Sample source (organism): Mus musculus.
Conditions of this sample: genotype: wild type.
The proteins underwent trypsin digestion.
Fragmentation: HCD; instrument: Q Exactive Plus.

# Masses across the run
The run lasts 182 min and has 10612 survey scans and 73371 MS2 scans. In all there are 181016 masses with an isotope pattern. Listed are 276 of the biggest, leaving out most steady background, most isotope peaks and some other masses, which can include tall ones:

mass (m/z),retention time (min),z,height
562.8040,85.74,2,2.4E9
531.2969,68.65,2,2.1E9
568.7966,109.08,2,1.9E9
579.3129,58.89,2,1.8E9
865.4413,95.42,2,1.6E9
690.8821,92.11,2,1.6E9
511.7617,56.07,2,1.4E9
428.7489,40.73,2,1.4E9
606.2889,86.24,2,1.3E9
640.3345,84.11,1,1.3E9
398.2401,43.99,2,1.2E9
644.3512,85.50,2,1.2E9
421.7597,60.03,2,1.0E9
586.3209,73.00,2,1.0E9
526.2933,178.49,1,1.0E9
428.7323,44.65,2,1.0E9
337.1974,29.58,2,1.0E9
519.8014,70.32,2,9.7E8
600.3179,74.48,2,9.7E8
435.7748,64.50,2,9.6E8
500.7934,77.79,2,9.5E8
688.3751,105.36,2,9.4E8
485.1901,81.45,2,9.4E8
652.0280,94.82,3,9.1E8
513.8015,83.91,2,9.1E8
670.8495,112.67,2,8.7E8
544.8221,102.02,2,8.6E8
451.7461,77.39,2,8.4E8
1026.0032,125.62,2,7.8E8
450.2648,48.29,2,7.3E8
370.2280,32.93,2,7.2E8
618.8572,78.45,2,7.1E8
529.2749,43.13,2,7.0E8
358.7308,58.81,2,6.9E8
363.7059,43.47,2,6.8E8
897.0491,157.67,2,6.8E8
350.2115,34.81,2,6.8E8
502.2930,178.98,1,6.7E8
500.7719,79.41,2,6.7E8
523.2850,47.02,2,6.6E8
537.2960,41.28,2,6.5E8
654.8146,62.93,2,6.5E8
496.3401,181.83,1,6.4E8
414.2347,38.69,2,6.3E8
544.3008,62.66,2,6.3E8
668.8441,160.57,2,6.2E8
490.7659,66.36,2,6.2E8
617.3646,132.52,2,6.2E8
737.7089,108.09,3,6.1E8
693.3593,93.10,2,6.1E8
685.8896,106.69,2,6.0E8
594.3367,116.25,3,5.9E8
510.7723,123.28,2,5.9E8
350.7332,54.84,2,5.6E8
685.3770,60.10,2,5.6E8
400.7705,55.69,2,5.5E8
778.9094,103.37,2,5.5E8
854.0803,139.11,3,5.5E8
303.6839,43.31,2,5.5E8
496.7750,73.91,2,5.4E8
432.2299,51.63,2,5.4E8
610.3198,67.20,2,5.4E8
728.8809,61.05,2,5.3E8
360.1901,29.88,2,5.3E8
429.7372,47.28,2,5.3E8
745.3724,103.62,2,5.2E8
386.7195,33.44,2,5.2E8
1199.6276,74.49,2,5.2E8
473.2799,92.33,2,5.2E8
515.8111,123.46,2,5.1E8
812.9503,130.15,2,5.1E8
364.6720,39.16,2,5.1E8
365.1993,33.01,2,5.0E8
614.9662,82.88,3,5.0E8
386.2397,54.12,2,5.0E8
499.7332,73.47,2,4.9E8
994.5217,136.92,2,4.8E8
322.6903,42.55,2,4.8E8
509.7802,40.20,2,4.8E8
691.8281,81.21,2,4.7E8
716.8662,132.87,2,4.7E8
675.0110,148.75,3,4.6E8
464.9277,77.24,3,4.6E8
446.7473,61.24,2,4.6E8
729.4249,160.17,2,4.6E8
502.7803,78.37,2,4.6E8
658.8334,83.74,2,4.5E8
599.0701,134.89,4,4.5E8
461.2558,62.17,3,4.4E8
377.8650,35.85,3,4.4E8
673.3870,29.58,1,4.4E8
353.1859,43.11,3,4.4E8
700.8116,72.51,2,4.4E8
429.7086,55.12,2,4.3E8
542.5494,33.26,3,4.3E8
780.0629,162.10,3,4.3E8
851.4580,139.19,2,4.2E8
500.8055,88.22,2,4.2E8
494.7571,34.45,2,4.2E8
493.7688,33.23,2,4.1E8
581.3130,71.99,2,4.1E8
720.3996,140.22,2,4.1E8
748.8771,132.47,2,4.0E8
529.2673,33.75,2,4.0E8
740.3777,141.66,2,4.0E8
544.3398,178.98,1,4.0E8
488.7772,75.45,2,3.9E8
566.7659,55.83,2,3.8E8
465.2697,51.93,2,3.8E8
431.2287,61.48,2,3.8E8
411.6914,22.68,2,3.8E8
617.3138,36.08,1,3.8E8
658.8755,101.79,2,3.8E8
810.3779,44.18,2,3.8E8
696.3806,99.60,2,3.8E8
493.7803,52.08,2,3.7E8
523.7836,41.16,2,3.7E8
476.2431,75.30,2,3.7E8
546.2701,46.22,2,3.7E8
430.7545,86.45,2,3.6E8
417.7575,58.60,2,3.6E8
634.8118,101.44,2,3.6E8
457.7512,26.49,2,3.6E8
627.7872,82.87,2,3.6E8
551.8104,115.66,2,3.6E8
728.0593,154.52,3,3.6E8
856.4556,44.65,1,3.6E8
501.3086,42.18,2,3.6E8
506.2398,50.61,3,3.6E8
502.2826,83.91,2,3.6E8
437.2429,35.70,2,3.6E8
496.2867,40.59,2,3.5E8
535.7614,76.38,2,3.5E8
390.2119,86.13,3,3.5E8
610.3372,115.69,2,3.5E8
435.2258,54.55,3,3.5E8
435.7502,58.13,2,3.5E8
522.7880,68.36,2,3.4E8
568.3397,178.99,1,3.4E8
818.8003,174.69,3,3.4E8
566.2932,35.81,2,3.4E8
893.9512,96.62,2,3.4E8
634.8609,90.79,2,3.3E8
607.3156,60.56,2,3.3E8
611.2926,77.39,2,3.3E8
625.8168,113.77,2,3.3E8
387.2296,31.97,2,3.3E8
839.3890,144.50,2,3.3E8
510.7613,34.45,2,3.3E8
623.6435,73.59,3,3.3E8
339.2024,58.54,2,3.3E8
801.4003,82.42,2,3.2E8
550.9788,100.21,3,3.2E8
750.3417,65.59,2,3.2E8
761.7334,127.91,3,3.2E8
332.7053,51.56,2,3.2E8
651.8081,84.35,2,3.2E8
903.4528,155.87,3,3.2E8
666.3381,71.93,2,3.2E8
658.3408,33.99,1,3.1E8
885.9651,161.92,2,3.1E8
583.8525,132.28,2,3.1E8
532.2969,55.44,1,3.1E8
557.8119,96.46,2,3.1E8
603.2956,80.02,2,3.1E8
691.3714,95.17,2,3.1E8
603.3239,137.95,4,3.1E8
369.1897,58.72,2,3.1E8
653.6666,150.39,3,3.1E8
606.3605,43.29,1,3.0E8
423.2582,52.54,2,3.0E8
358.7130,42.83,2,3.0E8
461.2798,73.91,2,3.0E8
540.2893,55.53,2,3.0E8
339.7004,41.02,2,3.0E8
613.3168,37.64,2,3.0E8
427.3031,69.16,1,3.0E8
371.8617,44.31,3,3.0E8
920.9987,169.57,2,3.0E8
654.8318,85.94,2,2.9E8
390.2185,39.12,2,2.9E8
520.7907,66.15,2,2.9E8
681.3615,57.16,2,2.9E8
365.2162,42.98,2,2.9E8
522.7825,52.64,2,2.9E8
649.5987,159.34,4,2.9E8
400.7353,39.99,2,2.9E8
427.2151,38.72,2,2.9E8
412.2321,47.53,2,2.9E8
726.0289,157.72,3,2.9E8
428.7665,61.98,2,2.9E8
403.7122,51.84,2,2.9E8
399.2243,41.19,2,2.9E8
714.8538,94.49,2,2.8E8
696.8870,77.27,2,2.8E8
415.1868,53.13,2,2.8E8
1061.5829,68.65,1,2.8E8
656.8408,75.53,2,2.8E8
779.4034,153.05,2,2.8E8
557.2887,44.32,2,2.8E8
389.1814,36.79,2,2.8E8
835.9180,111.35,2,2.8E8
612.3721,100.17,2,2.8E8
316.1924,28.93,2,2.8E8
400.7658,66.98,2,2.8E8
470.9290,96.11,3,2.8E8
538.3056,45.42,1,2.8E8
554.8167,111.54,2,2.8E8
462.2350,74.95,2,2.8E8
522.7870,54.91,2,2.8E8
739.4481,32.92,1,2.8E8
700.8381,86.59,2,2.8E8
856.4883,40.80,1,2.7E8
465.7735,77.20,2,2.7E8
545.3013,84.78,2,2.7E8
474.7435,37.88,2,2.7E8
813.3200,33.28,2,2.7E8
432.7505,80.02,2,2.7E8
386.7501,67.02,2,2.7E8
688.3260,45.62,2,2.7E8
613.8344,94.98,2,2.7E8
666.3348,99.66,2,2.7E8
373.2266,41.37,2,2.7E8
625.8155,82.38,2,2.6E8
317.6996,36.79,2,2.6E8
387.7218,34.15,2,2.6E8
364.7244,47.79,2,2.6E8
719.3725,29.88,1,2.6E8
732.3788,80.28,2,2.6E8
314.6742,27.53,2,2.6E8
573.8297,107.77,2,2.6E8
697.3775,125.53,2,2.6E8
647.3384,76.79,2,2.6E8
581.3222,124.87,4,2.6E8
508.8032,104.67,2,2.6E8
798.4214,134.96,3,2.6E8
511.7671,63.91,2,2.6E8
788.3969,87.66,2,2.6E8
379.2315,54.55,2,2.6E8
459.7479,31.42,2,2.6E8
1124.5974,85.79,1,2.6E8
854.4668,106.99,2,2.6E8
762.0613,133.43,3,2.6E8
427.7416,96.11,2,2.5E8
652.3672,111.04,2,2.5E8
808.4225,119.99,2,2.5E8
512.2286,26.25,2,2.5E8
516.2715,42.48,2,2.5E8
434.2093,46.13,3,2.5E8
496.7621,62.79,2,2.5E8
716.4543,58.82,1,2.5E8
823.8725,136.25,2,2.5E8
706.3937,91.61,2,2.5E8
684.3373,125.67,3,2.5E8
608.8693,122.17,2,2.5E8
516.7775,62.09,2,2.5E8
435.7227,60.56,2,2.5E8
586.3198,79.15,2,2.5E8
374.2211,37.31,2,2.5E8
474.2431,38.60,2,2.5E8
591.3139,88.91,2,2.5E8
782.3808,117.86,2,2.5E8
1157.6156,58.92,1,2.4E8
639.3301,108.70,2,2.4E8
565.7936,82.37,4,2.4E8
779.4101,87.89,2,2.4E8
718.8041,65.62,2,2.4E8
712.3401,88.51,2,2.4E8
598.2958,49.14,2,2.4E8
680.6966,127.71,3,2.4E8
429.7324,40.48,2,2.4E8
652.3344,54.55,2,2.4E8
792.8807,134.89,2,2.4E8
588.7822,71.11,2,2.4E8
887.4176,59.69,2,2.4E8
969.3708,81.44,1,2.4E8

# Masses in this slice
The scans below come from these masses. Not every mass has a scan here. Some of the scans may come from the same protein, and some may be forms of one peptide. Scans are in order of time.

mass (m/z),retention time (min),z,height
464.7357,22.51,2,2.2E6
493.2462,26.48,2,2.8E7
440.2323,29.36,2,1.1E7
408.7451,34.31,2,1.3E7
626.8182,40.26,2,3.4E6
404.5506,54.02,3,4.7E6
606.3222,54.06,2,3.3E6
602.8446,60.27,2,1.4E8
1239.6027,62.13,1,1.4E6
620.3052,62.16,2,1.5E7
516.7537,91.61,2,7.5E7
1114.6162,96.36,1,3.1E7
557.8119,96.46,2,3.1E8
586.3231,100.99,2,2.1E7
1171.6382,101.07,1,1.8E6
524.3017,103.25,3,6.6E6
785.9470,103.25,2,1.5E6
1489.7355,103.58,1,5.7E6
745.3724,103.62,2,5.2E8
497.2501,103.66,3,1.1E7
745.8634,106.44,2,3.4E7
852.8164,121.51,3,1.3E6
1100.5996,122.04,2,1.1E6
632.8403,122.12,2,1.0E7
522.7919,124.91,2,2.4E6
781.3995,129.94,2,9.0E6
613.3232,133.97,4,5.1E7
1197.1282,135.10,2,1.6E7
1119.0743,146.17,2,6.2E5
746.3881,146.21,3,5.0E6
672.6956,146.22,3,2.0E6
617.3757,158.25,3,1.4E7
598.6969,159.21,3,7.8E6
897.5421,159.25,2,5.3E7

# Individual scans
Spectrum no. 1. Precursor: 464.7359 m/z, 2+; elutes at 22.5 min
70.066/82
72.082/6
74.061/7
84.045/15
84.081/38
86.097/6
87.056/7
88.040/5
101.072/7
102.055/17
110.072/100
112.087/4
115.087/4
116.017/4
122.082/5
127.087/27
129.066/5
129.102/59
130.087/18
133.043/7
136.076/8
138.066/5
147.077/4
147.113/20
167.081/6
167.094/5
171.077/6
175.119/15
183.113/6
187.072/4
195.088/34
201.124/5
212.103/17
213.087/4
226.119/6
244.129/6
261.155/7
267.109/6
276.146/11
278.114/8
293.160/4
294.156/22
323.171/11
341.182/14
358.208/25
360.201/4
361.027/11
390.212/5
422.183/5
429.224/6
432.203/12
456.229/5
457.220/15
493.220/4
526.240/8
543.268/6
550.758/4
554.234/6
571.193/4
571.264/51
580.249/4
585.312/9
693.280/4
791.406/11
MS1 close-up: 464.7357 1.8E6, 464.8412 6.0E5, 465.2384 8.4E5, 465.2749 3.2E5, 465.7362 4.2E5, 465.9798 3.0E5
Proposed peptide: HGVYNPNK (prob. 0.99)
Assignments:
imm P: 70.066
imm V: 72.082
imm K-NH3: 84.081
imm N: 87.056
imm H: 110.072
y1-H2O: 129.102
y1-NH3: 130.087
imm Y: 136.076
y1: 147.113
a2: 167.094
b2: 195.088
int NP: 212.103
y2-NH3: 244.129
y2: 261.155
b3-H2O: 276.146
int YN: 278.114
b3: 294.156
y3-NH3: 341.182
y3: 358.208
a4: 429.224
b4: 457.220
a5: 543.268
b5-NH3: 554.234
b5: 571.264
y7: 791.406

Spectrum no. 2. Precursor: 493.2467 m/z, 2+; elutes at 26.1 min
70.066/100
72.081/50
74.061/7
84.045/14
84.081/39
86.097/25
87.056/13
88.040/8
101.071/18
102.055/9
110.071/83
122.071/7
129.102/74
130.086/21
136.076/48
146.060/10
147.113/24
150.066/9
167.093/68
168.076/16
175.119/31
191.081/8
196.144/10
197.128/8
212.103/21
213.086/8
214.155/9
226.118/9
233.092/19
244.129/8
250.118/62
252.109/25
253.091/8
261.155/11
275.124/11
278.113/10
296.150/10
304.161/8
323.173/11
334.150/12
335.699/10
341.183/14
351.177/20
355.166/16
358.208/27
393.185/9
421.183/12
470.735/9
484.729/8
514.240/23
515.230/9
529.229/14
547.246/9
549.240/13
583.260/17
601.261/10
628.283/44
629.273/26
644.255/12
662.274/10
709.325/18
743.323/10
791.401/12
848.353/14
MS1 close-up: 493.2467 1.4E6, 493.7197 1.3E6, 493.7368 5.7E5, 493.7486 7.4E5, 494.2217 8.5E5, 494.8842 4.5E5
Relative to scan 1, the neutral mass is about 57.02 Da heavier. Recurring here: that scan's y1, y2, y3 and y7. Shifted by that mass: scan 1's b2 to 252.109, b3 to 351.177, b4 to 514.240, b5 to 628.283.
Proposed peptide: H(+57.02)GVYNPNK (prob. 0.55); or (+57.02)-HGVYNPNK (prob. 0.35)
Assignments, taking the likeliest candidate:
imm P: 70.066
imm V: 72.081
imm K-NH3: 84.081
imm N: 87.056
imm H: 110.071
y1-H2O: 129.102
y1-NH3: 130.086
imm Y: 136.076
y1: 147.113
a1: 167.093
int NP: 212.103
y2-NH3: 244.129
int YN-CO: 250.118
b2: 252.109
y2: 261.155
int YN: 278.113
y3-NH3: 341.183
b3: 351.177
y3: 358.208
prec-NH3^2: 484.729
b4: 514.240
b5: 628.283
y7: 791.401

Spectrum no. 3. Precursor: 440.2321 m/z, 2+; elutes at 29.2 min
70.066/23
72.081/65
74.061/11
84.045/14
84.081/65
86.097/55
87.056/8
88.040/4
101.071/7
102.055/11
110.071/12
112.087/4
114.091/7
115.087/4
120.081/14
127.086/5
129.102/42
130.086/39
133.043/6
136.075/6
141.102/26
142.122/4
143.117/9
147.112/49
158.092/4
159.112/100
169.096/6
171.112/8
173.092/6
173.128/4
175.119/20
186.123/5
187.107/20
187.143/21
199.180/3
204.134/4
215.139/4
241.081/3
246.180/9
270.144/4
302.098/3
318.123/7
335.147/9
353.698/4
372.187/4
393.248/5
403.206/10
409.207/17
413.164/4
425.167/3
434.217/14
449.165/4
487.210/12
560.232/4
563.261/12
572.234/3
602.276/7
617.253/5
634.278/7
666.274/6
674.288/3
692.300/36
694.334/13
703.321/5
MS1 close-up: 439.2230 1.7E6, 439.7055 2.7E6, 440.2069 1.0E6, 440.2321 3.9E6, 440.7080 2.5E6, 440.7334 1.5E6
Proposed peptide: K(+57.02)GEDFVK (prob. 0.60); or (+57.02)-KGEDFVK (prob. 0.30)
Assignments, taking the likeliest candidate:
imm V: 72.081
imm E-H2O: 84.045
imm K-NH3: 84.081
imm D: 88.040
imm E: 102.055
imm F: 120.081
y1-H2O: 129.102
y1-NH3: 130.086
y1: 147.112
y2: 246.180
int GED: 302.098
b3: 372.187
y3: 393.248
int GEDF: 449.165
b4: 487.210
b5-NH3: 617.253
b5: 634.278
y6: 694.334

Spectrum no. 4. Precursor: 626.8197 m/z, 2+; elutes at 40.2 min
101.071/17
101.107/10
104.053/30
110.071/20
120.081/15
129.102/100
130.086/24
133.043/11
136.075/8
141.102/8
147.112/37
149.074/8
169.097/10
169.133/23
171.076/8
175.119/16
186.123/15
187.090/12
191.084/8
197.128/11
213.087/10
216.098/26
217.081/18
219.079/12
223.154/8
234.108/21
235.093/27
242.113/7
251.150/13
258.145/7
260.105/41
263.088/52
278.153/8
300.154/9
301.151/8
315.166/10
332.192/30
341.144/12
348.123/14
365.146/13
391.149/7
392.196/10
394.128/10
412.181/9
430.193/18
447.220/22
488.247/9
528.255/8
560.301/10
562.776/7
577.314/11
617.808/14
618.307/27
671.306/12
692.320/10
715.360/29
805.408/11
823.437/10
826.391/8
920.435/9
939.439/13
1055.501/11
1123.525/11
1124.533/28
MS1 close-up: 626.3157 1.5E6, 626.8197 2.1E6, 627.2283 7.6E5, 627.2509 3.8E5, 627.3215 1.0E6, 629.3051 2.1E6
Proposed peptide: KGEDFVK(+57.02)NMK (prob. 0.90)
Assignments:
a1: 101.107
imm M: 104.053
imm F: 120.081
y1-H2O: 129.102
y1-NH3: 130.086
y1: 147.112
b2-NH3: 169.097
b2: 186.123
y2: 278.153
b3: 315.166
y3: 392.196
b4-H2O: 412.181
b4: 430.193
b8^2: 488.247
y9^2: 562.776
y4: 577.314
prec-NH3^2: 618.307
y9: 1124.533

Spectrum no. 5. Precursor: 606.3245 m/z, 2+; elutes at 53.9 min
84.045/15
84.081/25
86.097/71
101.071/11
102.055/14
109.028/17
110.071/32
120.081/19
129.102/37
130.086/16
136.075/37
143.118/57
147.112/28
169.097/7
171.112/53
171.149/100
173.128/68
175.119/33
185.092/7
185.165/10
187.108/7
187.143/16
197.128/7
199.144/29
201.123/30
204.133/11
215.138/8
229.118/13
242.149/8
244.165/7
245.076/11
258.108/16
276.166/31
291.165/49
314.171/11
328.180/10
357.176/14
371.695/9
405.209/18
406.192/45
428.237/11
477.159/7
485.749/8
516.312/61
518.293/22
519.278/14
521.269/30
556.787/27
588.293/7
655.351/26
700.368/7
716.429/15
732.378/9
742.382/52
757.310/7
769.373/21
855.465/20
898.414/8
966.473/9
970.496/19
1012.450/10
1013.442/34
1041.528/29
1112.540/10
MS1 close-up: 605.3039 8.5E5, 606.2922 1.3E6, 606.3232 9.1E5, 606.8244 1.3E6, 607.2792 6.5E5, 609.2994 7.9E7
Proposed peptide: VAADLSHIETR (prob. 0.99)
Assignments:
imm E-H2O: 84.045
imm L/I: 86.097
imm E: 102.055
imm H: 110.071
a2: 143.118
b2: 171.112
y1: 175.119
b3: 242.149
int AAD: 258.108
y2: 276.166
y5^2: 328.180
b4: 357.176
y6^2: 371.695
y3: 405.209
y7^2: 428.237
y8^2: 485.749
y4: 518.293
y9^2: 521.269
y10^2: 556.787
y5: 655.351
y6: 742.382
y7: 855.465
y8: 970.496
y9: 1041.528

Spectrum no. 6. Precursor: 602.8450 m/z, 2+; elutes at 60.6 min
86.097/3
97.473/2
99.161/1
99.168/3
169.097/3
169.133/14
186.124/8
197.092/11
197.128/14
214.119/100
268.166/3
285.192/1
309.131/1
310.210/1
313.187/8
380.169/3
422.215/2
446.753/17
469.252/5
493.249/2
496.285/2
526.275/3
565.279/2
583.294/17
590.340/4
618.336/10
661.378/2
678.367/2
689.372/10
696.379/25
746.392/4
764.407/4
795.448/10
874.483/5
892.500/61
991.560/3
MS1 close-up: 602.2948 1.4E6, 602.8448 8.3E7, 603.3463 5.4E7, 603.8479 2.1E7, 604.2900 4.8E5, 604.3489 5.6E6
Proposed peptide: VNVPVIGGH(+57.02)AGK (prob. 0.65); or VNVPVIGGHAGK(+57.02) (prob. 0.10)
Assignments, taking the likeliest candidate:
imm L/I: 86.097
int VP-CO: 169.133
a2: 186.124
b2-NH3: 197.092
int VP: 197.128
b2: 214.119
a3: 285.192
int GGH(+57.02): 309.131
int PVI: 310.210
b3: 313.187
int GGH(+57.02)A: 380.169
int IGGH(+57.02): 422.215
y9^2: 446.753
y4: 469.252
y10^2: 496.285
y5: 526.275
y6: 583.294
int PVIGGH(+57.02): 618.336
y7: 696.379
y8: 795.448
y9: 892.500
y10: 991.560

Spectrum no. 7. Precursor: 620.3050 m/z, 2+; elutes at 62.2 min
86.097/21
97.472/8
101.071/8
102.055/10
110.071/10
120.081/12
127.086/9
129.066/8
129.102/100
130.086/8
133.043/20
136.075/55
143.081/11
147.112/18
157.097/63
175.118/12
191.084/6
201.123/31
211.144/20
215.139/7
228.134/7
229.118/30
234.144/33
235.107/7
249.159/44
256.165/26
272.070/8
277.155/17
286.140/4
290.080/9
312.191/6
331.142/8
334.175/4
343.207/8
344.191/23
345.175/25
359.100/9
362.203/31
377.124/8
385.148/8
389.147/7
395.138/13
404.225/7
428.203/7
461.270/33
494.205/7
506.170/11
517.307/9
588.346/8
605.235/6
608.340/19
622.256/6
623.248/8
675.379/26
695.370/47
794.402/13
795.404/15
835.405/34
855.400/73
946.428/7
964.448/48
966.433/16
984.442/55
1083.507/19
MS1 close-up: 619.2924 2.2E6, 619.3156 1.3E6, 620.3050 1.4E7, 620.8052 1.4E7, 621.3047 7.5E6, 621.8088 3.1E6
Proposed peptide: GVVEC(+57.02)SFVQSK (prob. 0.99)
Assignments:
imm Q: 101.071
imm E: 102.055
imm F: 120.081
a2: 129.102
y1-NH3: 130.086
imm C(cam): 133.043
y1: 147.112
b2: 157.097
int VE-CO: 201.123
int VQ: 228.134
int VE: 229.118
y2: 234.144
int SF: 235.107
b3: 256.165
int EC(+57.02)-H2O: 272.070
int EC(+57.02): 290.080
int SFV: 334.175
y3-H2O: 344.191
y3-NH3: 345.175
y3: 362.203
int C(+57.02)SF-H2O: 377.124
int VEC(+57.02): 389.147
int C(+57.02)SF: 395.138
y7^2: 428.203
y4: 461.270
int C(+57.02)SFV: 494.205
y5: 608.340
y6: 695.370
y7: 855.400
y8-H2O: 966.433
y8: 984.442
y9: 1083.507

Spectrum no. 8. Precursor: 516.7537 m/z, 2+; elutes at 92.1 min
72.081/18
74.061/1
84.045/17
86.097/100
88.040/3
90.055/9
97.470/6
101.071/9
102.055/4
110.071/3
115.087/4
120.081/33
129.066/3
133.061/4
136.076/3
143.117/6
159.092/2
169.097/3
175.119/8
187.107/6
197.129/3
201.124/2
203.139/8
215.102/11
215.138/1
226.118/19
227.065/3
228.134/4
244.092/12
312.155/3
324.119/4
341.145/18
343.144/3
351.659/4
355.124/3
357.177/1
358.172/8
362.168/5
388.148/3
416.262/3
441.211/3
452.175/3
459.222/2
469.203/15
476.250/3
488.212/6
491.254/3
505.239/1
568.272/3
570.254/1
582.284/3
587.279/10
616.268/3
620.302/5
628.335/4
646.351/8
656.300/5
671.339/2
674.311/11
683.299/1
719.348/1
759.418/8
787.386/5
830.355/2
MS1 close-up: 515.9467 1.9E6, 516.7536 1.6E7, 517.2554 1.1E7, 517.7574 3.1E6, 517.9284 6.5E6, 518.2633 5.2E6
Proposed peptide: VDFPQDQLA (prob. 0.70)
Assignments:
imm V: 72.081
imm Q-NH3: 84.045
imm L/I: 86.097
imm D: 88.040
y1: 90.055
imm Q: 101.071
imm F: 120.081
a2: 187.107
y2: 203.139
b2: 215.102
int PQ: 226.118
int QD: 244.092
int PQD: 341.145
int DQL: 357.177
b3: 362.168
b4-H2O: 441.211
b4: 459.222
int PQDQ: 469.203
int DFPQ: 488.212
b5-NH3: 570.254
int PQDQL: 582.284
b5: 587.279
y6: 671.339
b7: 830.355

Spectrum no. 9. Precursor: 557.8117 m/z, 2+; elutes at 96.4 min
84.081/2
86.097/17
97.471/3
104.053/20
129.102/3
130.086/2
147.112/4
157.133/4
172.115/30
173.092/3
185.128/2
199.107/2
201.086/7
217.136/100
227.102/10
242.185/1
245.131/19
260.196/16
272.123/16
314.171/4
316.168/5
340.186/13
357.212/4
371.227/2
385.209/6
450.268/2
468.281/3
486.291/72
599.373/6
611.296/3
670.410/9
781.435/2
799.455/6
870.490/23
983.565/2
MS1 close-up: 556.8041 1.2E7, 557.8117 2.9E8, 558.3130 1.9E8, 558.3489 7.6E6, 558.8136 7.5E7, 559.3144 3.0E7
Proposed peptide: MIAEAIPELK (prob. 0.99)
Assignments:
imm K-NH3: 84.081
imm L/I: 86.097
imm M: 104.053
y1-H2O: 129.102
y1-NH3: 130.086
y1: 147.112
int IA-CO: 157.133
int AE-CO: 173.092
int IA: 185.128
int PE-CO: 199.107
int AE: 201.086
a2: 217.136
int PE: 227.102
y2-H2O: 242.185
b2: 245.131
y2: 260.196
int AEA: 272.123
int IAE: 314.171
b3: 316.168
int IPE: 340.186
y3-H2O: 371.227
int IAEA: 385.209
y4-H2O: 468.281
y4: 486.291
y5: 599.373
y6: 670.410
y7-H2O: 781.435
y7: 799.455
y8: 870.490
y9: 983.565

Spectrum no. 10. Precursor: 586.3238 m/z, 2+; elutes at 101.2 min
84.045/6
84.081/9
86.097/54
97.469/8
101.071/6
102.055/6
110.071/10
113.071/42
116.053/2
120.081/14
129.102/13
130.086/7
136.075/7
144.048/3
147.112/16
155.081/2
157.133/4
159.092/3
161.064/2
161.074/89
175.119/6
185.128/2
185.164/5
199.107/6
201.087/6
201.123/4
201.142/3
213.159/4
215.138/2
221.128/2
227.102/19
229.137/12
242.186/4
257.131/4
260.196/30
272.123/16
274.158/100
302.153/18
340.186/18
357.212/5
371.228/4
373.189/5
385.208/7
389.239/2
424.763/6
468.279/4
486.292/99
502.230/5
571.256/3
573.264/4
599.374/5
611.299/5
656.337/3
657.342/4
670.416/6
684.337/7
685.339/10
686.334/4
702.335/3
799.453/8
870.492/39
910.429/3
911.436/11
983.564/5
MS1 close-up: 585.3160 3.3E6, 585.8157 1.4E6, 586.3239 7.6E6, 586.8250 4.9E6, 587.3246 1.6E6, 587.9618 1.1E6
Against scan 9, this peptide measures about 57.02 Da heavier. Recurring here: that scan's y1, y2, y4, y5, y6, y7, y8 and y9. Shifted by that mass: that scan's b2 to 302.153, b3 to 373.189.
Proposed peptide: (+57.02)-MIAEAIPELK (prob. 0.85)
Assignments:
imm E-H2O: 84.045
imm K-NH3: 84.081
imm L/I: 86.097
imm E: 102.055
y1-H2O: 129.102
y1-NH3: 130.086
y1: 147.112
int IA-CO: 157.133
a1: 161.074
int IA: 185.128
int PE-CO: 199.107
int AE: 201.087
int PE: 227.102
y2-H2O: 242.186
y2: 260.196
int AEA: 272.123
a2: 274.158
b2: 302.153
int IPE: 340.186
y3-H2O: 371.228
b3: 373.189
int IAEA: 385.208
y3: 389.239
y4-H2O: 468.279
y4: 486.292
b4: 502.230
b5: 573.264
y5: 599.374
y6: 670.416
y7: 799.453
y8: 870.492
y9: 983.564

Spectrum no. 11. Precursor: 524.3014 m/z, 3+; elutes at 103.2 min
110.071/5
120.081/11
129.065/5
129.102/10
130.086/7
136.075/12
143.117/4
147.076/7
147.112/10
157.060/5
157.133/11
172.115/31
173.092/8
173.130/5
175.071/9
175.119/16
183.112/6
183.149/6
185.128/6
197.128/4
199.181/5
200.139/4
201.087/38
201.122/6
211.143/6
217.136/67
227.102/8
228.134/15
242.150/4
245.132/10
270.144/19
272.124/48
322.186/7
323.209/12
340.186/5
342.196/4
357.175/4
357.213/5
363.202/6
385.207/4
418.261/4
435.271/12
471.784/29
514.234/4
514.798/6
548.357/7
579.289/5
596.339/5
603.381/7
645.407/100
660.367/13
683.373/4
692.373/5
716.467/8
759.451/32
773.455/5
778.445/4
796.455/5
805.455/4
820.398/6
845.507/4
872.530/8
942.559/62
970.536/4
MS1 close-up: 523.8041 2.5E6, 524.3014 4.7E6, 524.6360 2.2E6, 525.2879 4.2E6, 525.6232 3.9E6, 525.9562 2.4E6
Compared with scan 9, the neutral mass is about 456.27 Da heavier. Shared peaks include that scan's b2 and y1. Moved by the same mass: that scan's y2 to 716.467 (y6 here), y4 to 942.559 (y8 here).
Proposed peptide: MIAEAIPELK(+57.02)ASIK (prob. 0.90)
Assignments:
y1-H2O: 129.102
y1-NH3: 130.086
y1: 147.112
y4-NH3^2: 201.122
a2: 217.136
b2: 245.132
int AEA: 272.124
int IPE: 340.186
int IAEA: 385.207
y4: 418.261
y8^2: 471.784
int PELK(+57.02)A: 596.339
y5: 603.381
int PELK(+57.02)AS: 683.373
y6: 716.467
y7: 845.507
y8: 942.559

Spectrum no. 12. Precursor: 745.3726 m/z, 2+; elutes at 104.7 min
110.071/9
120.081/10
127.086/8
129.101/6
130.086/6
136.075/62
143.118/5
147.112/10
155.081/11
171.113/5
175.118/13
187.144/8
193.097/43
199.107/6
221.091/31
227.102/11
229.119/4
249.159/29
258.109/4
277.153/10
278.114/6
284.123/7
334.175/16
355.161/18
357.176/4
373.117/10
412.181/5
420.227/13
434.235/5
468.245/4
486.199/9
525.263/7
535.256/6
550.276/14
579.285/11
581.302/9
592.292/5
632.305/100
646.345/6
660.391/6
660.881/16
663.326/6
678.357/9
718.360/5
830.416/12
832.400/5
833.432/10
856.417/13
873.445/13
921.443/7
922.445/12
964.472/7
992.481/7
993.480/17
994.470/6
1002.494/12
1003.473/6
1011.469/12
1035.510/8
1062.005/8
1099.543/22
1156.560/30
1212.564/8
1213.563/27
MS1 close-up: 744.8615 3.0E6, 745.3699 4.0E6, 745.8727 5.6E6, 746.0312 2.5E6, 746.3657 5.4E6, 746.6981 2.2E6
Proposed peptide: GYLGPEQLPDC(+57.02)LK (prob. 0.99)
Assignments:
int GP-CO: 127.086
y1-H2O: 129.101
y1-NH3: 130.086
imm Y: 136.075
int LG-CO: 143.118
y1: 147.112
int GP: 155.081
int LG: 171.113
a2: 193.097
int PE-CO: 199.107
b2: 221.091
int PE: 227.102
int YL-CO: 249.159
int EQ: 258.109
int YL: 277.153
int GPE: 284.123
b3: 334.175
int PEQ: 355.161
int PDC(+57.02): 373.117
int GPEQ: 412.181
y3: 420.227
int PEQL: 468.245
int LPDC(+57.02): 486.199
y4: 535.256
y9^2: 550.276
y5: 632.305
y7-NH3: 856.417
y7: 873.445
y8: 1002.494
y9: 1099.543
y10: 1156.560

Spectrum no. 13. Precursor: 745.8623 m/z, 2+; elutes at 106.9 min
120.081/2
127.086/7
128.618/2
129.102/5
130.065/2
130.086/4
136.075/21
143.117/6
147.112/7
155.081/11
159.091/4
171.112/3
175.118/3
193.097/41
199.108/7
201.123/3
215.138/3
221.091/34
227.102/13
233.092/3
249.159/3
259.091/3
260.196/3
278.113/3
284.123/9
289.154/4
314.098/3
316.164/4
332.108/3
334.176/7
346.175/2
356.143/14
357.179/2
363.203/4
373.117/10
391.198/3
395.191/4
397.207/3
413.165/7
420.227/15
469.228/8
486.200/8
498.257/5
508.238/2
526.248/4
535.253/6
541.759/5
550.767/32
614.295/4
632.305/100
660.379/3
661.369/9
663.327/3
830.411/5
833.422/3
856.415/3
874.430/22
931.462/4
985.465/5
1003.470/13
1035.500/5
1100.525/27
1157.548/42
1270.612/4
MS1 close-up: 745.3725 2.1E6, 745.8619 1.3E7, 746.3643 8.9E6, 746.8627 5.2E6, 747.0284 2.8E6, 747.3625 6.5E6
Relative to scan 12, the neutral mass is about 0.98 Da heavier. Recurring here: scan 12's b2, b3, y1, y3, y4 and y5. Shifted by that mass, divided by the ion's charge: scan 12's y7 to 874.430, y8 to 1003.470, y9 to 1100.525, y9^2 to 550.767, y10 to 1157.548.
Proposed peptide: GYLGPEQ(+0.98)LPDC(+57.02)LK (prob. 0.98)
Assignments:
int GP-CO: 127.086
y1-H2O: 129.102
y1-NH3: 130.086
imm Y: 136.075
int LG-CO: 143.117
y1: 147.112
int GP: 155.081
int LG: 171.112
a2: 193.097
int PE-CO: 199.108
b2: 221.091
int PE: 227.102
int EQ(+0.98): 259.091
y2: 260.196
int GPE: 284.123
b3-H2O: 316.164
b3: 334.176
int PEQ(+0.98): 356.143
a4: 363.203
int PDC(+57.02): 373.117
b4: 391.198
int LGPE: 397.207
int GPEQ(+0.98): 413.165
y3: 420.227
int PEQ(+0.98)L: 469.228
int LPDC(+57.02): 486.200
y4: 535.253
y9-H2O^2: 541.759
y9^2: 550.767
y5-H2O: 614.295
y5: 632.305
y7-H2O: 856.415
y7: 874.430
y8-H2O: 985.465
y8: 1003.470
y9: 1100.525
y10: 1157.548

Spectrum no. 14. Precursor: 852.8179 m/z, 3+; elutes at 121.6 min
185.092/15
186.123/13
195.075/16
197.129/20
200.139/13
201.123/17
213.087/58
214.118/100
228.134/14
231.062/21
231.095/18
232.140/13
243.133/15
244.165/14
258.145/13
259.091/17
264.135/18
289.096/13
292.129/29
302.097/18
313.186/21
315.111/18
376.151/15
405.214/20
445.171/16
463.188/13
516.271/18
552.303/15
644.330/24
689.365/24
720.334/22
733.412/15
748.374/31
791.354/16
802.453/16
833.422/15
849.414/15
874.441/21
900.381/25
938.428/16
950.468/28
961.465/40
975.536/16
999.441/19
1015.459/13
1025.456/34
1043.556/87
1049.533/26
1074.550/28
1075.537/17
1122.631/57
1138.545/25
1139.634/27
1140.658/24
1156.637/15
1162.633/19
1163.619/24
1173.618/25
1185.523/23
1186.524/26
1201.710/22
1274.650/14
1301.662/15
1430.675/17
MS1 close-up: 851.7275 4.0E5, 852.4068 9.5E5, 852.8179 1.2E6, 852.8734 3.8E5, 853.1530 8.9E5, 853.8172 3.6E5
Proposed peptide: VNVPVIGGH(+57.02)AGKTIIPLISQC(+57.02)TPK (prob. 0.20); or VNVPVIGGHAGK(+57.02)TIIPLISQC(+57.02)TPK (prob. 0.15)
Assignments, taking the likeliest candidate:
a2: 186.123
b2: 214.118
int IGG: 228.134
y2: 244.165
b3: 313.186
y6: 720.334
y7: 833.422
y9: 1043.556
y21^2: 1122.631
y10: 1156.637

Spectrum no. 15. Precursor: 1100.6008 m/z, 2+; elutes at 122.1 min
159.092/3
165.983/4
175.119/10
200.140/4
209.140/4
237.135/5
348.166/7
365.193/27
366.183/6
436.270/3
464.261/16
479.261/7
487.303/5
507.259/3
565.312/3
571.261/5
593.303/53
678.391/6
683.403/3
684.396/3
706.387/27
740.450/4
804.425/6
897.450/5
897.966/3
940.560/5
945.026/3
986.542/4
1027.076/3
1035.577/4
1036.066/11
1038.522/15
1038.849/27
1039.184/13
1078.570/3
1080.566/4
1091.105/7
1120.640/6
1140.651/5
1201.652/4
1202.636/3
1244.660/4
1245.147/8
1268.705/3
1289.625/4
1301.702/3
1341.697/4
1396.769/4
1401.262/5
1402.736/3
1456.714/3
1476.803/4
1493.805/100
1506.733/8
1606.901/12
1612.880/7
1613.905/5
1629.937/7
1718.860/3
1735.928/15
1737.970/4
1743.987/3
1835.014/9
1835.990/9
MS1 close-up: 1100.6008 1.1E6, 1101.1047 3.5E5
Proposed peptide: HGVYNPNK(+57.02)IFGVTTLDIVR (prob. 0.35)
Assignments:
y1: 175.119
b5: 571.261
y16-H2O^2: 945.026
b9: 1080.566
y10: 1120.640
y14-NH3: 1612.880
y14: 1629.937
y15: 1743.987

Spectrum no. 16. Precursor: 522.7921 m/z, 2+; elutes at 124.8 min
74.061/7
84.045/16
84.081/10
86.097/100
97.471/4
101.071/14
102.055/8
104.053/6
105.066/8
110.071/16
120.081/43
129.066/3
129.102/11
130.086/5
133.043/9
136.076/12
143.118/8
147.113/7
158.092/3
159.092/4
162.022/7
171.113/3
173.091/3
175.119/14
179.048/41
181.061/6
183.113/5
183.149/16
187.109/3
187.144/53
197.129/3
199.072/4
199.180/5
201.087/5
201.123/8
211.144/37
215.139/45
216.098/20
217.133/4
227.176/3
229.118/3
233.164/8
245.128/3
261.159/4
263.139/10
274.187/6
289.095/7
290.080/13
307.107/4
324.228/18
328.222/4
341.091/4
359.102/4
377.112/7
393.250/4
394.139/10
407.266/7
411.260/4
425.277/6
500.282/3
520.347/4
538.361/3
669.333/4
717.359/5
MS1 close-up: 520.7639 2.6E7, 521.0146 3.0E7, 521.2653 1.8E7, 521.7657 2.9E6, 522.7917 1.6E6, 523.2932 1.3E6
Proposed peptide: TIIPLISQC(+57.02) (prob. 0.99)
Assignments:
a1: 74.061
imm Q-NH3: 84.045
imm L/I: 86.097
imm Q: 101.071
imm C(cam): 133.043
y1: 179.048
int IS-H2O: 183.113
int IP-CO: 183.149
a2: 187.144
b2-H2O: 197.129
int II-CO: 199.180
int IS: 201.123
int IP: 211.144
b2: 215.139
int SQ: 216.098
int II: 227.176
y2-H2O: 289.095
y2-NH3: 290.080
y2: 307.107
int IIP: 324.228
b3: 328.222
y3-NH3: 377.112
y3: 394.139
b4-H2O: 407.266
int PLIS: 411.260
b4: 425.277
b5-H2O: 520.347
b5: 538.361
y6: 717.359

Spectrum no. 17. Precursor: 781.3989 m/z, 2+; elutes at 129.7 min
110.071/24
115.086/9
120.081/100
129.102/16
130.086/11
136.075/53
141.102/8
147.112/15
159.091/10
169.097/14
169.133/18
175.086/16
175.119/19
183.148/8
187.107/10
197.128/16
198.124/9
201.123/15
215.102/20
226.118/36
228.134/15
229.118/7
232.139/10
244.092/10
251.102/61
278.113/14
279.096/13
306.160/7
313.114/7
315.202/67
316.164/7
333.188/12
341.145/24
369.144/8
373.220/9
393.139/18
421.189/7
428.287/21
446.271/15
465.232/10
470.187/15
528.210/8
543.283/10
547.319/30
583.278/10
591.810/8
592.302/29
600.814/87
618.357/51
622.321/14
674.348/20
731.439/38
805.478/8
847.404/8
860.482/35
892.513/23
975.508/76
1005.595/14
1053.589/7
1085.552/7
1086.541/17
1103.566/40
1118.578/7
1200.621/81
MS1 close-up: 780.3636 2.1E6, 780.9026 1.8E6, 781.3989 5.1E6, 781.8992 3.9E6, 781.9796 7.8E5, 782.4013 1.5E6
Proposed peptide: VDFPQDQ(+0.98)LATLTGR (prob. 0.99)
Assignments:
imm F: 120.081
y1: 175.119
a2: 187.107
int PQ-CO: 198.124
b2: 215.102
int PQ: 226.118
y2: 232.139
int QD: 244.092
y3-NH3: 316.164
y3: 333.188
int PQD: 341.145
y4: 446.271
int PQDQ(+0.98): 470.187
y10-H2O^2: 543.283
y5: 547.319
y11-H2O^2: 591.810
y11-NH3^2: 592.302
y11^2: 600.814
y6: 618.357
y12^2: 674.348
y7: 731.439
y8: 860.482
y9: 975.508
y10-H2O: 1085.552
y10-NH3: 1086.541
y10: 1103.566
y11: 1200.621

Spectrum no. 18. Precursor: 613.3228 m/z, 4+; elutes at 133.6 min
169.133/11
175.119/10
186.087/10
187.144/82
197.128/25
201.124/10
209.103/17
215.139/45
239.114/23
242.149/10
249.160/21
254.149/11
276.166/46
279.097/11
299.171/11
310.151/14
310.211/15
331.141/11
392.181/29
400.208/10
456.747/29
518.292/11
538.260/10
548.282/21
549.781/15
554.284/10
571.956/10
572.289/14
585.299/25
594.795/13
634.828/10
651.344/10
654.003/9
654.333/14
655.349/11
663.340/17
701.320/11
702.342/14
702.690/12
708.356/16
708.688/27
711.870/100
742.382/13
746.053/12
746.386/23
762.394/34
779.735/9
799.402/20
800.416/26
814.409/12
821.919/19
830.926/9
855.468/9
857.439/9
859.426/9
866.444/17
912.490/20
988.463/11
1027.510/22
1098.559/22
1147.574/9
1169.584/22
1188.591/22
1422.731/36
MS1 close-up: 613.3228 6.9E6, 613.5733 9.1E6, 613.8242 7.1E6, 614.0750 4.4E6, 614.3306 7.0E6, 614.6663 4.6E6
Proposed peptide: LTLYDIAHTPGVAADLSH(+57.02)IETR (prob. 0.50)
Assignments:
y1: 175.119
a2: 187.144
b2-H2O: 197.128
int LS: 201.124
int AH: 209.103
b2: 215.139
int HT: 239.114
int VAA: 242.149
int PGV: 254.149
y2: 276.166
int YD: 279.097
int GVAA: 299.171
int AHT: 310.151
b3-H2O: 310.211
int LYD: 392.181
y6^2: 400.208
y7^2: 456.747
y4: 518.292
int H(+57.02)IET: 538.260
y9^2: 549.781
y15^3: 554.284
y10^2: 585.299
y11^2: 634.828
y18^3: 654.003
y12-H2O^2: 654.333
y12^2: 663.340
y19^3: 708.356
y19^3 M+1: 708.688
y13^2: 711.870
y20^3: 746.053
y20^3 M+1: 746.386
y14^2: 762.394
y21^3: 779.735
y6: 799.402
y15-H2O^2: 821.919
y15^2: 830.926
y16-H2O^2: 857.439
y16^2: 866.444
y7: 912.490
y8: 1027.510
y9: 1098.559
y10: 1169.584
y13: 1422.731

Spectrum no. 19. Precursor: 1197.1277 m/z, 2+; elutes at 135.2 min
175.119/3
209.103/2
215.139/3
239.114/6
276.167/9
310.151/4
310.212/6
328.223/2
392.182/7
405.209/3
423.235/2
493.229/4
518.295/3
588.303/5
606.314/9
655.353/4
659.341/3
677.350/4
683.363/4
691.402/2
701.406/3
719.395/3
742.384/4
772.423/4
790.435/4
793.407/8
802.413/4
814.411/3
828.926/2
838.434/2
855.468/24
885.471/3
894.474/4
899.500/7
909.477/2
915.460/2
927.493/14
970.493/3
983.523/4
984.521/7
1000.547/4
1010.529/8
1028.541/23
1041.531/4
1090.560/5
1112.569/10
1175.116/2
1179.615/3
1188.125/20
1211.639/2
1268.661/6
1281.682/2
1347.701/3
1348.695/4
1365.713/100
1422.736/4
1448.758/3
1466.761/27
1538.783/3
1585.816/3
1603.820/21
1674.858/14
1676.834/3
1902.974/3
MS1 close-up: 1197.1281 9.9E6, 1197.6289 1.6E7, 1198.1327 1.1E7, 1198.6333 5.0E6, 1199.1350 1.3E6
Relative to scan 5, the neutral mass is about 1181.61 Da heavier. Shared peaks include scan 5's y2, y3, y4, y5, y6, y7, y8 and y9. Moved by the same mass: scan 5's b4 to 1538.783 (b15 here).
Proposed peptide: LTLYDIAHTPGVAADLSHIETR (prob. 0.99)
Assignments:
y1: 175.119
int AH: 209.103
b2: 215.139
int HT: 239.114
y2: 276.167
int AHT: 310.151
b3-H2O: 310.212
b3: 328.223
int LYD: 392.182
y3: 405.209
int IAHT: 423.235
int TLYD: 493.229
y4: 518.295
b5-H2O: 588.303
b5: 606.314
y5: 655.353
y13^2: 683.363
a6: 691.402
b6: 719.395
y6: 742.384
b7-H2O: 772.423
b7: 790.435
y15-H2O^2: 793.407
y15^2: 802.413
y16-H2O^2: 828.926
y7-NH3: 838.434
y7: 855.468
y17-H2O^2: 885.471
y17^2: 894.474
a8: 899.500
b8-H2O: 909.477
b8: 927.493
y8: 970.493
a9: 1000.547
b9-H2O: 1010.529
b9: 1028.541
y9: 1041.531
y10: 1112.569
prec-H2O^2: 1188.125
y11: 1211.639
y12: 1268.661
b12: 1281.682
y13-H2O: 1347.701
y13-NH3: 1348.695
y13: 1365.713
y14-H2O: 1448.758
y14: 1466.761
b15: 1538.783
y15-H2O: 1585.816
y15: 1603.820
y16: 1674.858
y18: 1902.974

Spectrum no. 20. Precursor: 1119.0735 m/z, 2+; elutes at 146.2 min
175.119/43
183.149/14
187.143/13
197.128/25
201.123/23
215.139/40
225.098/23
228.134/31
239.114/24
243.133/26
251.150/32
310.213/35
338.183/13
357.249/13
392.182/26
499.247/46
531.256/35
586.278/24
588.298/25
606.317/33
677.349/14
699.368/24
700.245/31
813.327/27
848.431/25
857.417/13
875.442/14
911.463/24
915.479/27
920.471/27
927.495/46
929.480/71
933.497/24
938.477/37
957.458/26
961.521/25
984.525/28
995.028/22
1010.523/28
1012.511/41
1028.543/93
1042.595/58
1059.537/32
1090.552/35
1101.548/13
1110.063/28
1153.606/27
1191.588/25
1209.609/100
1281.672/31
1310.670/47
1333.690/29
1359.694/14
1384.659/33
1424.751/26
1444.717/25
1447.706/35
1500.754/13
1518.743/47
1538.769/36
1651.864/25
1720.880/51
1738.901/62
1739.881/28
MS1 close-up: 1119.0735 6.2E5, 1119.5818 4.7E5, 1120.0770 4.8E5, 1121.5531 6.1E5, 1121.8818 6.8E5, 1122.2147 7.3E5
Compared with scan 19, this peptide measures about 156.11 Da lighter. The peaks in common include scan 19's b2, b5, b8, b9, b12 and b15. Shifted by that mass: scan 19's y5 to 499.247 (y4 here), y6 to 586.278 (y5 here), y7 to 699.368 (y6 here), y13 to 1209.609 (y12 here), y14 to 1310.670 (y13 here).
Proposed peptide: LTLYDIAHTPGVAADLSHIET (prob. 0.99)
Assignments:
a2: 187.143
b2-H2O: 197.128
int LS: 201.123
b2: 215.139
int SH: 225.098
int GVA: 228.134
int HT: 239.114
int IE: 243.133
int HI: 251.150
b3-H2O: 310.213
int LSH: 338.183
int LYD: 392.182
y4: 499.247
y5: 586.278
b5-H2O: 588.298
b5: 606.317
y6: 699.368
b8: 927.495
b18-H2O^2: 929.480
b18^2: 938.477
b19^2: 995.028
b9-H2O: 1010.523
b9: 1028.543
b20^2: 1059.537
prec-H2O^2: 1110.063
y12-H2O: 1191.588
y12: 1209.609
b12: 1281.672
y13: 1310.670
y14: 1447.706
y15-H2O: 1500.754
y15: 1518.743
b15: 1538.769
b16: 1651.864
b17-H2O: 1720.880
b17: 1738.901

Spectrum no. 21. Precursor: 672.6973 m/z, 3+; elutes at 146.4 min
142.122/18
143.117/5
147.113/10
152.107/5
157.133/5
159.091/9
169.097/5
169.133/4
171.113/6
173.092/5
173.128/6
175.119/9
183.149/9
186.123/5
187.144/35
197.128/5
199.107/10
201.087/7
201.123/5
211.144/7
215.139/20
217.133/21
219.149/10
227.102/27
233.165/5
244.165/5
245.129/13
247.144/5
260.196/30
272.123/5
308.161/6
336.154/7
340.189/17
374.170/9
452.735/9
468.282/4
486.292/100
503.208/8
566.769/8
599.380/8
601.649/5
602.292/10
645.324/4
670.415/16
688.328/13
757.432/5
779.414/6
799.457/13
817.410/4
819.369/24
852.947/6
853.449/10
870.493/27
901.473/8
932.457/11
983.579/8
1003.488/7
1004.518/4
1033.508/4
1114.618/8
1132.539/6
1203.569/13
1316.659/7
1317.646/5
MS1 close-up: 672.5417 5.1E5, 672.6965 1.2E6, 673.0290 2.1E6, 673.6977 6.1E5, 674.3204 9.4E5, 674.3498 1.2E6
Proposed peptide: ITPFEEK(+57.02)MIAEAIPELK (prob. 0.35); or ITPFE(+57.02)EKMIAEAIPELK (prob. 0.30); or ITPFEE(+57.02)KMIAEAIPELK (prob. 0.05)
Assignments, taking the likeliest candidate:
y1: 147.113
int TP-CO: 171.113
int AE-CO: 173.092
int IP-CO: 183.149
a2: 187.144
b2-H2O: 197.128
int TP: 199.107
int AE: 201.087
int IP: 211.144
b2: 215.139
int PF-CO: 217.133
int PE: 227.102
int PF: 245.129
y2: 260.196
int AEA: 272.123
int IPE: 340.189
int PFE: 374.170
y4-H2O: 468.282
y4: 486.292
y5: 599.380
y6: 670.415
int PFEEK(+57.02): 688.328
y13^2: 779.414
y7: 799.457
int PFEEK(+57.02)M: 819.369
y14^2: 852.947
y14^2 M+1: 853.449
y8: 870.493
y15^2: 901.473
y9: 983.579
b8: 1033.508
y10: 1114.618

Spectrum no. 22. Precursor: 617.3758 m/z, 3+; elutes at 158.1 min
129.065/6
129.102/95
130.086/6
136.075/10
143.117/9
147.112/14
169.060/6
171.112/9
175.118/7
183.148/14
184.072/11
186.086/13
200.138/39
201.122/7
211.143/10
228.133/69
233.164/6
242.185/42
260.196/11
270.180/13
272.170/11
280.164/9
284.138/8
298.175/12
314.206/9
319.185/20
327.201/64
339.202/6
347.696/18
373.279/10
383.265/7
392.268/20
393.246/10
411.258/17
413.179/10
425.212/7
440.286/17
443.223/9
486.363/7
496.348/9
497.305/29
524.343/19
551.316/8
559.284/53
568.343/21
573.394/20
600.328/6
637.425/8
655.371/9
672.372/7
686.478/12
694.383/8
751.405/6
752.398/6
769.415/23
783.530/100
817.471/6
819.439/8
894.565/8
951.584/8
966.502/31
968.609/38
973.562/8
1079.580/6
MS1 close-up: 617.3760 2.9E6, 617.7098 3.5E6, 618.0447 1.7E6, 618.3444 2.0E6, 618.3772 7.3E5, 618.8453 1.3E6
Proposed peptide: (+57.02)-VAVLGASGGIGQPLSLLLK (prob. 0.75)
Assignments:
int GA: 129.065
a1: 129.102
y1-NH3: 130.086
int AV-CO: 143.117
y1: 147.112
int AV: 171.112
int PL-CO: 183.148
int GQ: 186.086
a2: 200.138
int LS: 201.122
int PL: 211.143
b2: 228.133
y2-H2O: 242.185
y2: 260.196
int VLG: 270.180
int PLS-H2O: 280.164
int PLS: 298.175
int LSL: 314.206
b3: 327.201
int QPL: 339.202
y3: 373.279
y7-H2O^2: 383.265
y7^2: 392.268
int PLSL: 411.258
b4: 440.286
y4: 486.363
b5: 497.305
int PLSLL: 524.343
b6: 568.343
y5: 573.394
int PLSLLL: 637.425
b7: 655.371
y6: 686.478
b8-H2O: 694.383
b9-H2O: 751.405
b9: 769.415
y7: 783.530
y8-NH3: 894.565
y9-NH3: 951.584
y9: 968.609

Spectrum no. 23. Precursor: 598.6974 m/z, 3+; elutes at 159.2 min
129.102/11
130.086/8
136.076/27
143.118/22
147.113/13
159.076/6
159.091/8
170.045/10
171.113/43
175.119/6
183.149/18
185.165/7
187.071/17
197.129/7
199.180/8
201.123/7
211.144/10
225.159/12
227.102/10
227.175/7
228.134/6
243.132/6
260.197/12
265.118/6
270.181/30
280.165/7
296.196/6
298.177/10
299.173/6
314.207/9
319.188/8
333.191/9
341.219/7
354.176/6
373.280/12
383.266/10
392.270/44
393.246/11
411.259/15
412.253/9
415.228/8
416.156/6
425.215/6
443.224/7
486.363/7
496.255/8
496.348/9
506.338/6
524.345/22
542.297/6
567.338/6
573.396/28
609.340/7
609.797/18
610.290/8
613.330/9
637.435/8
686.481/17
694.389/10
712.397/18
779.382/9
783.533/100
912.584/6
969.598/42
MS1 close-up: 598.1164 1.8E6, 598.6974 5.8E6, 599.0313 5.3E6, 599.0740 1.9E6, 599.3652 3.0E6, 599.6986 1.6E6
Proposed peptide: VAVLGASGGIGQ(+0.98)PLSLLLK (prob. 0.98)
Assignments:
y1-H2O: 129.102
y1-NH3: 130.086
a2: 143.118
y1: 147.113
int AS: 159.076
b2: 171.113
int PL-CO: 183.149
int GQ(+0.98): 187.071
int LL-CO: 199.180
int LS: 201.123
int PL: 211.144
int Q(+0.98)P: 227.102
int LL: 227.175
int GGI: 228.134
y2: 260.197
b3: 270.181
int PLS-H2O: 280.165
int LSL-H2O: 296.196
int PLS: 298.177
int LSL: 314.207
int AVLG: 341.219
y3: 373.280
b4: 383.266
y7^2: 392.270
int PLSL: 411.259
y4: 486.363
int PLSLL: 524.345
y5: 573.396
y6: 686.481
b9-H2O: 694.389
b9: 712.397
y7: 783.533
y8: 912.584
y9: 969.598

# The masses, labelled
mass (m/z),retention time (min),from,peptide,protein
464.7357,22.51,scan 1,HGVYNPNK,Mdh2
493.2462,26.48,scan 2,H(+57.02)GVYNPNK (site uncertain),Mdh2
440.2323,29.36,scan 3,K(+57.02)GEDFVK (site uncertain),Mdh2
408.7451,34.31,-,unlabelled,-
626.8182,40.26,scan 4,KGEDFVK(+57.02)NMK,Mdh2
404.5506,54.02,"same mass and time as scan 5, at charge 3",VAADLSHIETR,Mdh2
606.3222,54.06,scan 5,VAADLSHIETR,Mdh2
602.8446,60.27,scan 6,VNVPVIGGH(+57.02)AGK (uncertain),"Mdh2, if the peptide is right"
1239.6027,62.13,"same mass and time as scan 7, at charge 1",GVVEC(+57.02)SFVQSK,Mdh2
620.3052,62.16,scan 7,GVVEC(+57.02)SFVQSK,Mdh2
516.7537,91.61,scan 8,VDFPQDQLA (uncertain),"Mdh2, if the peptide is right"
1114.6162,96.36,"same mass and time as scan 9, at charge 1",MIAEAIPELK,Mdh2
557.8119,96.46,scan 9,MIAEAIPELK,Mdh2
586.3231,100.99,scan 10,(+57.02)-MIAEAIPELK,Mdh2
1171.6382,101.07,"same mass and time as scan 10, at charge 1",(+57.02)-MIAEAIPELK,Mdh2
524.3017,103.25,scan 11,MIAEAIPELK(+57.02)ASIK,Mdh2
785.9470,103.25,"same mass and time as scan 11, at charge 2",MIAEAIPELK(+57.02)ASIK,Mdh2
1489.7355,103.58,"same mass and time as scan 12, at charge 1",GYLGPEQLPDC(+57.02)LK,Mdh2
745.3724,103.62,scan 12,GYLGPEQLPDC(+57.02)LK,Mdh2
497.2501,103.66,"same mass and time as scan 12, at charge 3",GYLGPEQLPDC(+57.02)LK,Mdh2
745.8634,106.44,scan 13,GYLGPEQ(+0.98)LPDC(+57.02)LK,Mdh2
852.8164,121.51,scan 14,VNVPVIGGH(+57.02)AGKTIIPLISQC(+57.02)TPK (only a guess),"Mdh2, if the peptide is right"
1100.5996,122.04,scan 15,HGVYNPNK(+57.02)IFGVTTLDIVR (only a guess),"Mdh2, if the peptide is right"
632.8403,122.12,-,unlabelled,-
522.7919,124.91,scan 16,TIIPLISQC(+57.02),Mdh2
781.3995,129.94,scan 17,VDFPQDQ(+0.98)LATLTGR,Mdh2
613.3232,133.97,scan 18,LTLYDIAHTPGVAADLSH(+57.02)IETR (only a guess),"Mdh2, if the peptide is right"
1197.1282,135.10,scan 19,LTLYDIAHTPGVAADLSHIETR,Mdh2
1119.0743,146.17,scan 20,LTLYDIAHTPGVAADLSHIET,Mdh2
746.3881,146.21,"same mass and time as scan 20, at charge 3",LTLYDIAHTPGVAADLSHIET,Mdh2
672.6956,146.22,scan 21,ITPFEEK(+57.02)MIAEAIPELK (only a guess),"Mdh2, if the peptide is right"
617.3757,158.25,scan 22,(+57.02)-VAVLGASGGIGQPLSLLLK (uncertain),"Mdh2, if the peptide is right"
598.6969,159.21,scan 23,VAVLGASGGIGQ(+0.98)PLSLLLK,Mdh2
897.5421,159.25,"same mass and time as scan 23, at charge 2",VAVLGASGGIGQ(+0.98)PLSLLLK,Mdh2

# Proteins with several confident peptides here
- Scans 1, 2, 3, 4, 5, 7, 9, 10, 11, 12, 13, 16, 17, 19, 20 and 23: 13 peptides of Malate dehydrogenase, mitochondrial (Mdh2, P08249). These scans cover residues 27-45, 53-74, 79-91, 158-165, 204-212, 216-229, 271-281 and 315-338 of its 338 residues. Scans 6, 8, 14, 15, 18, 21 and 22 may belong here too.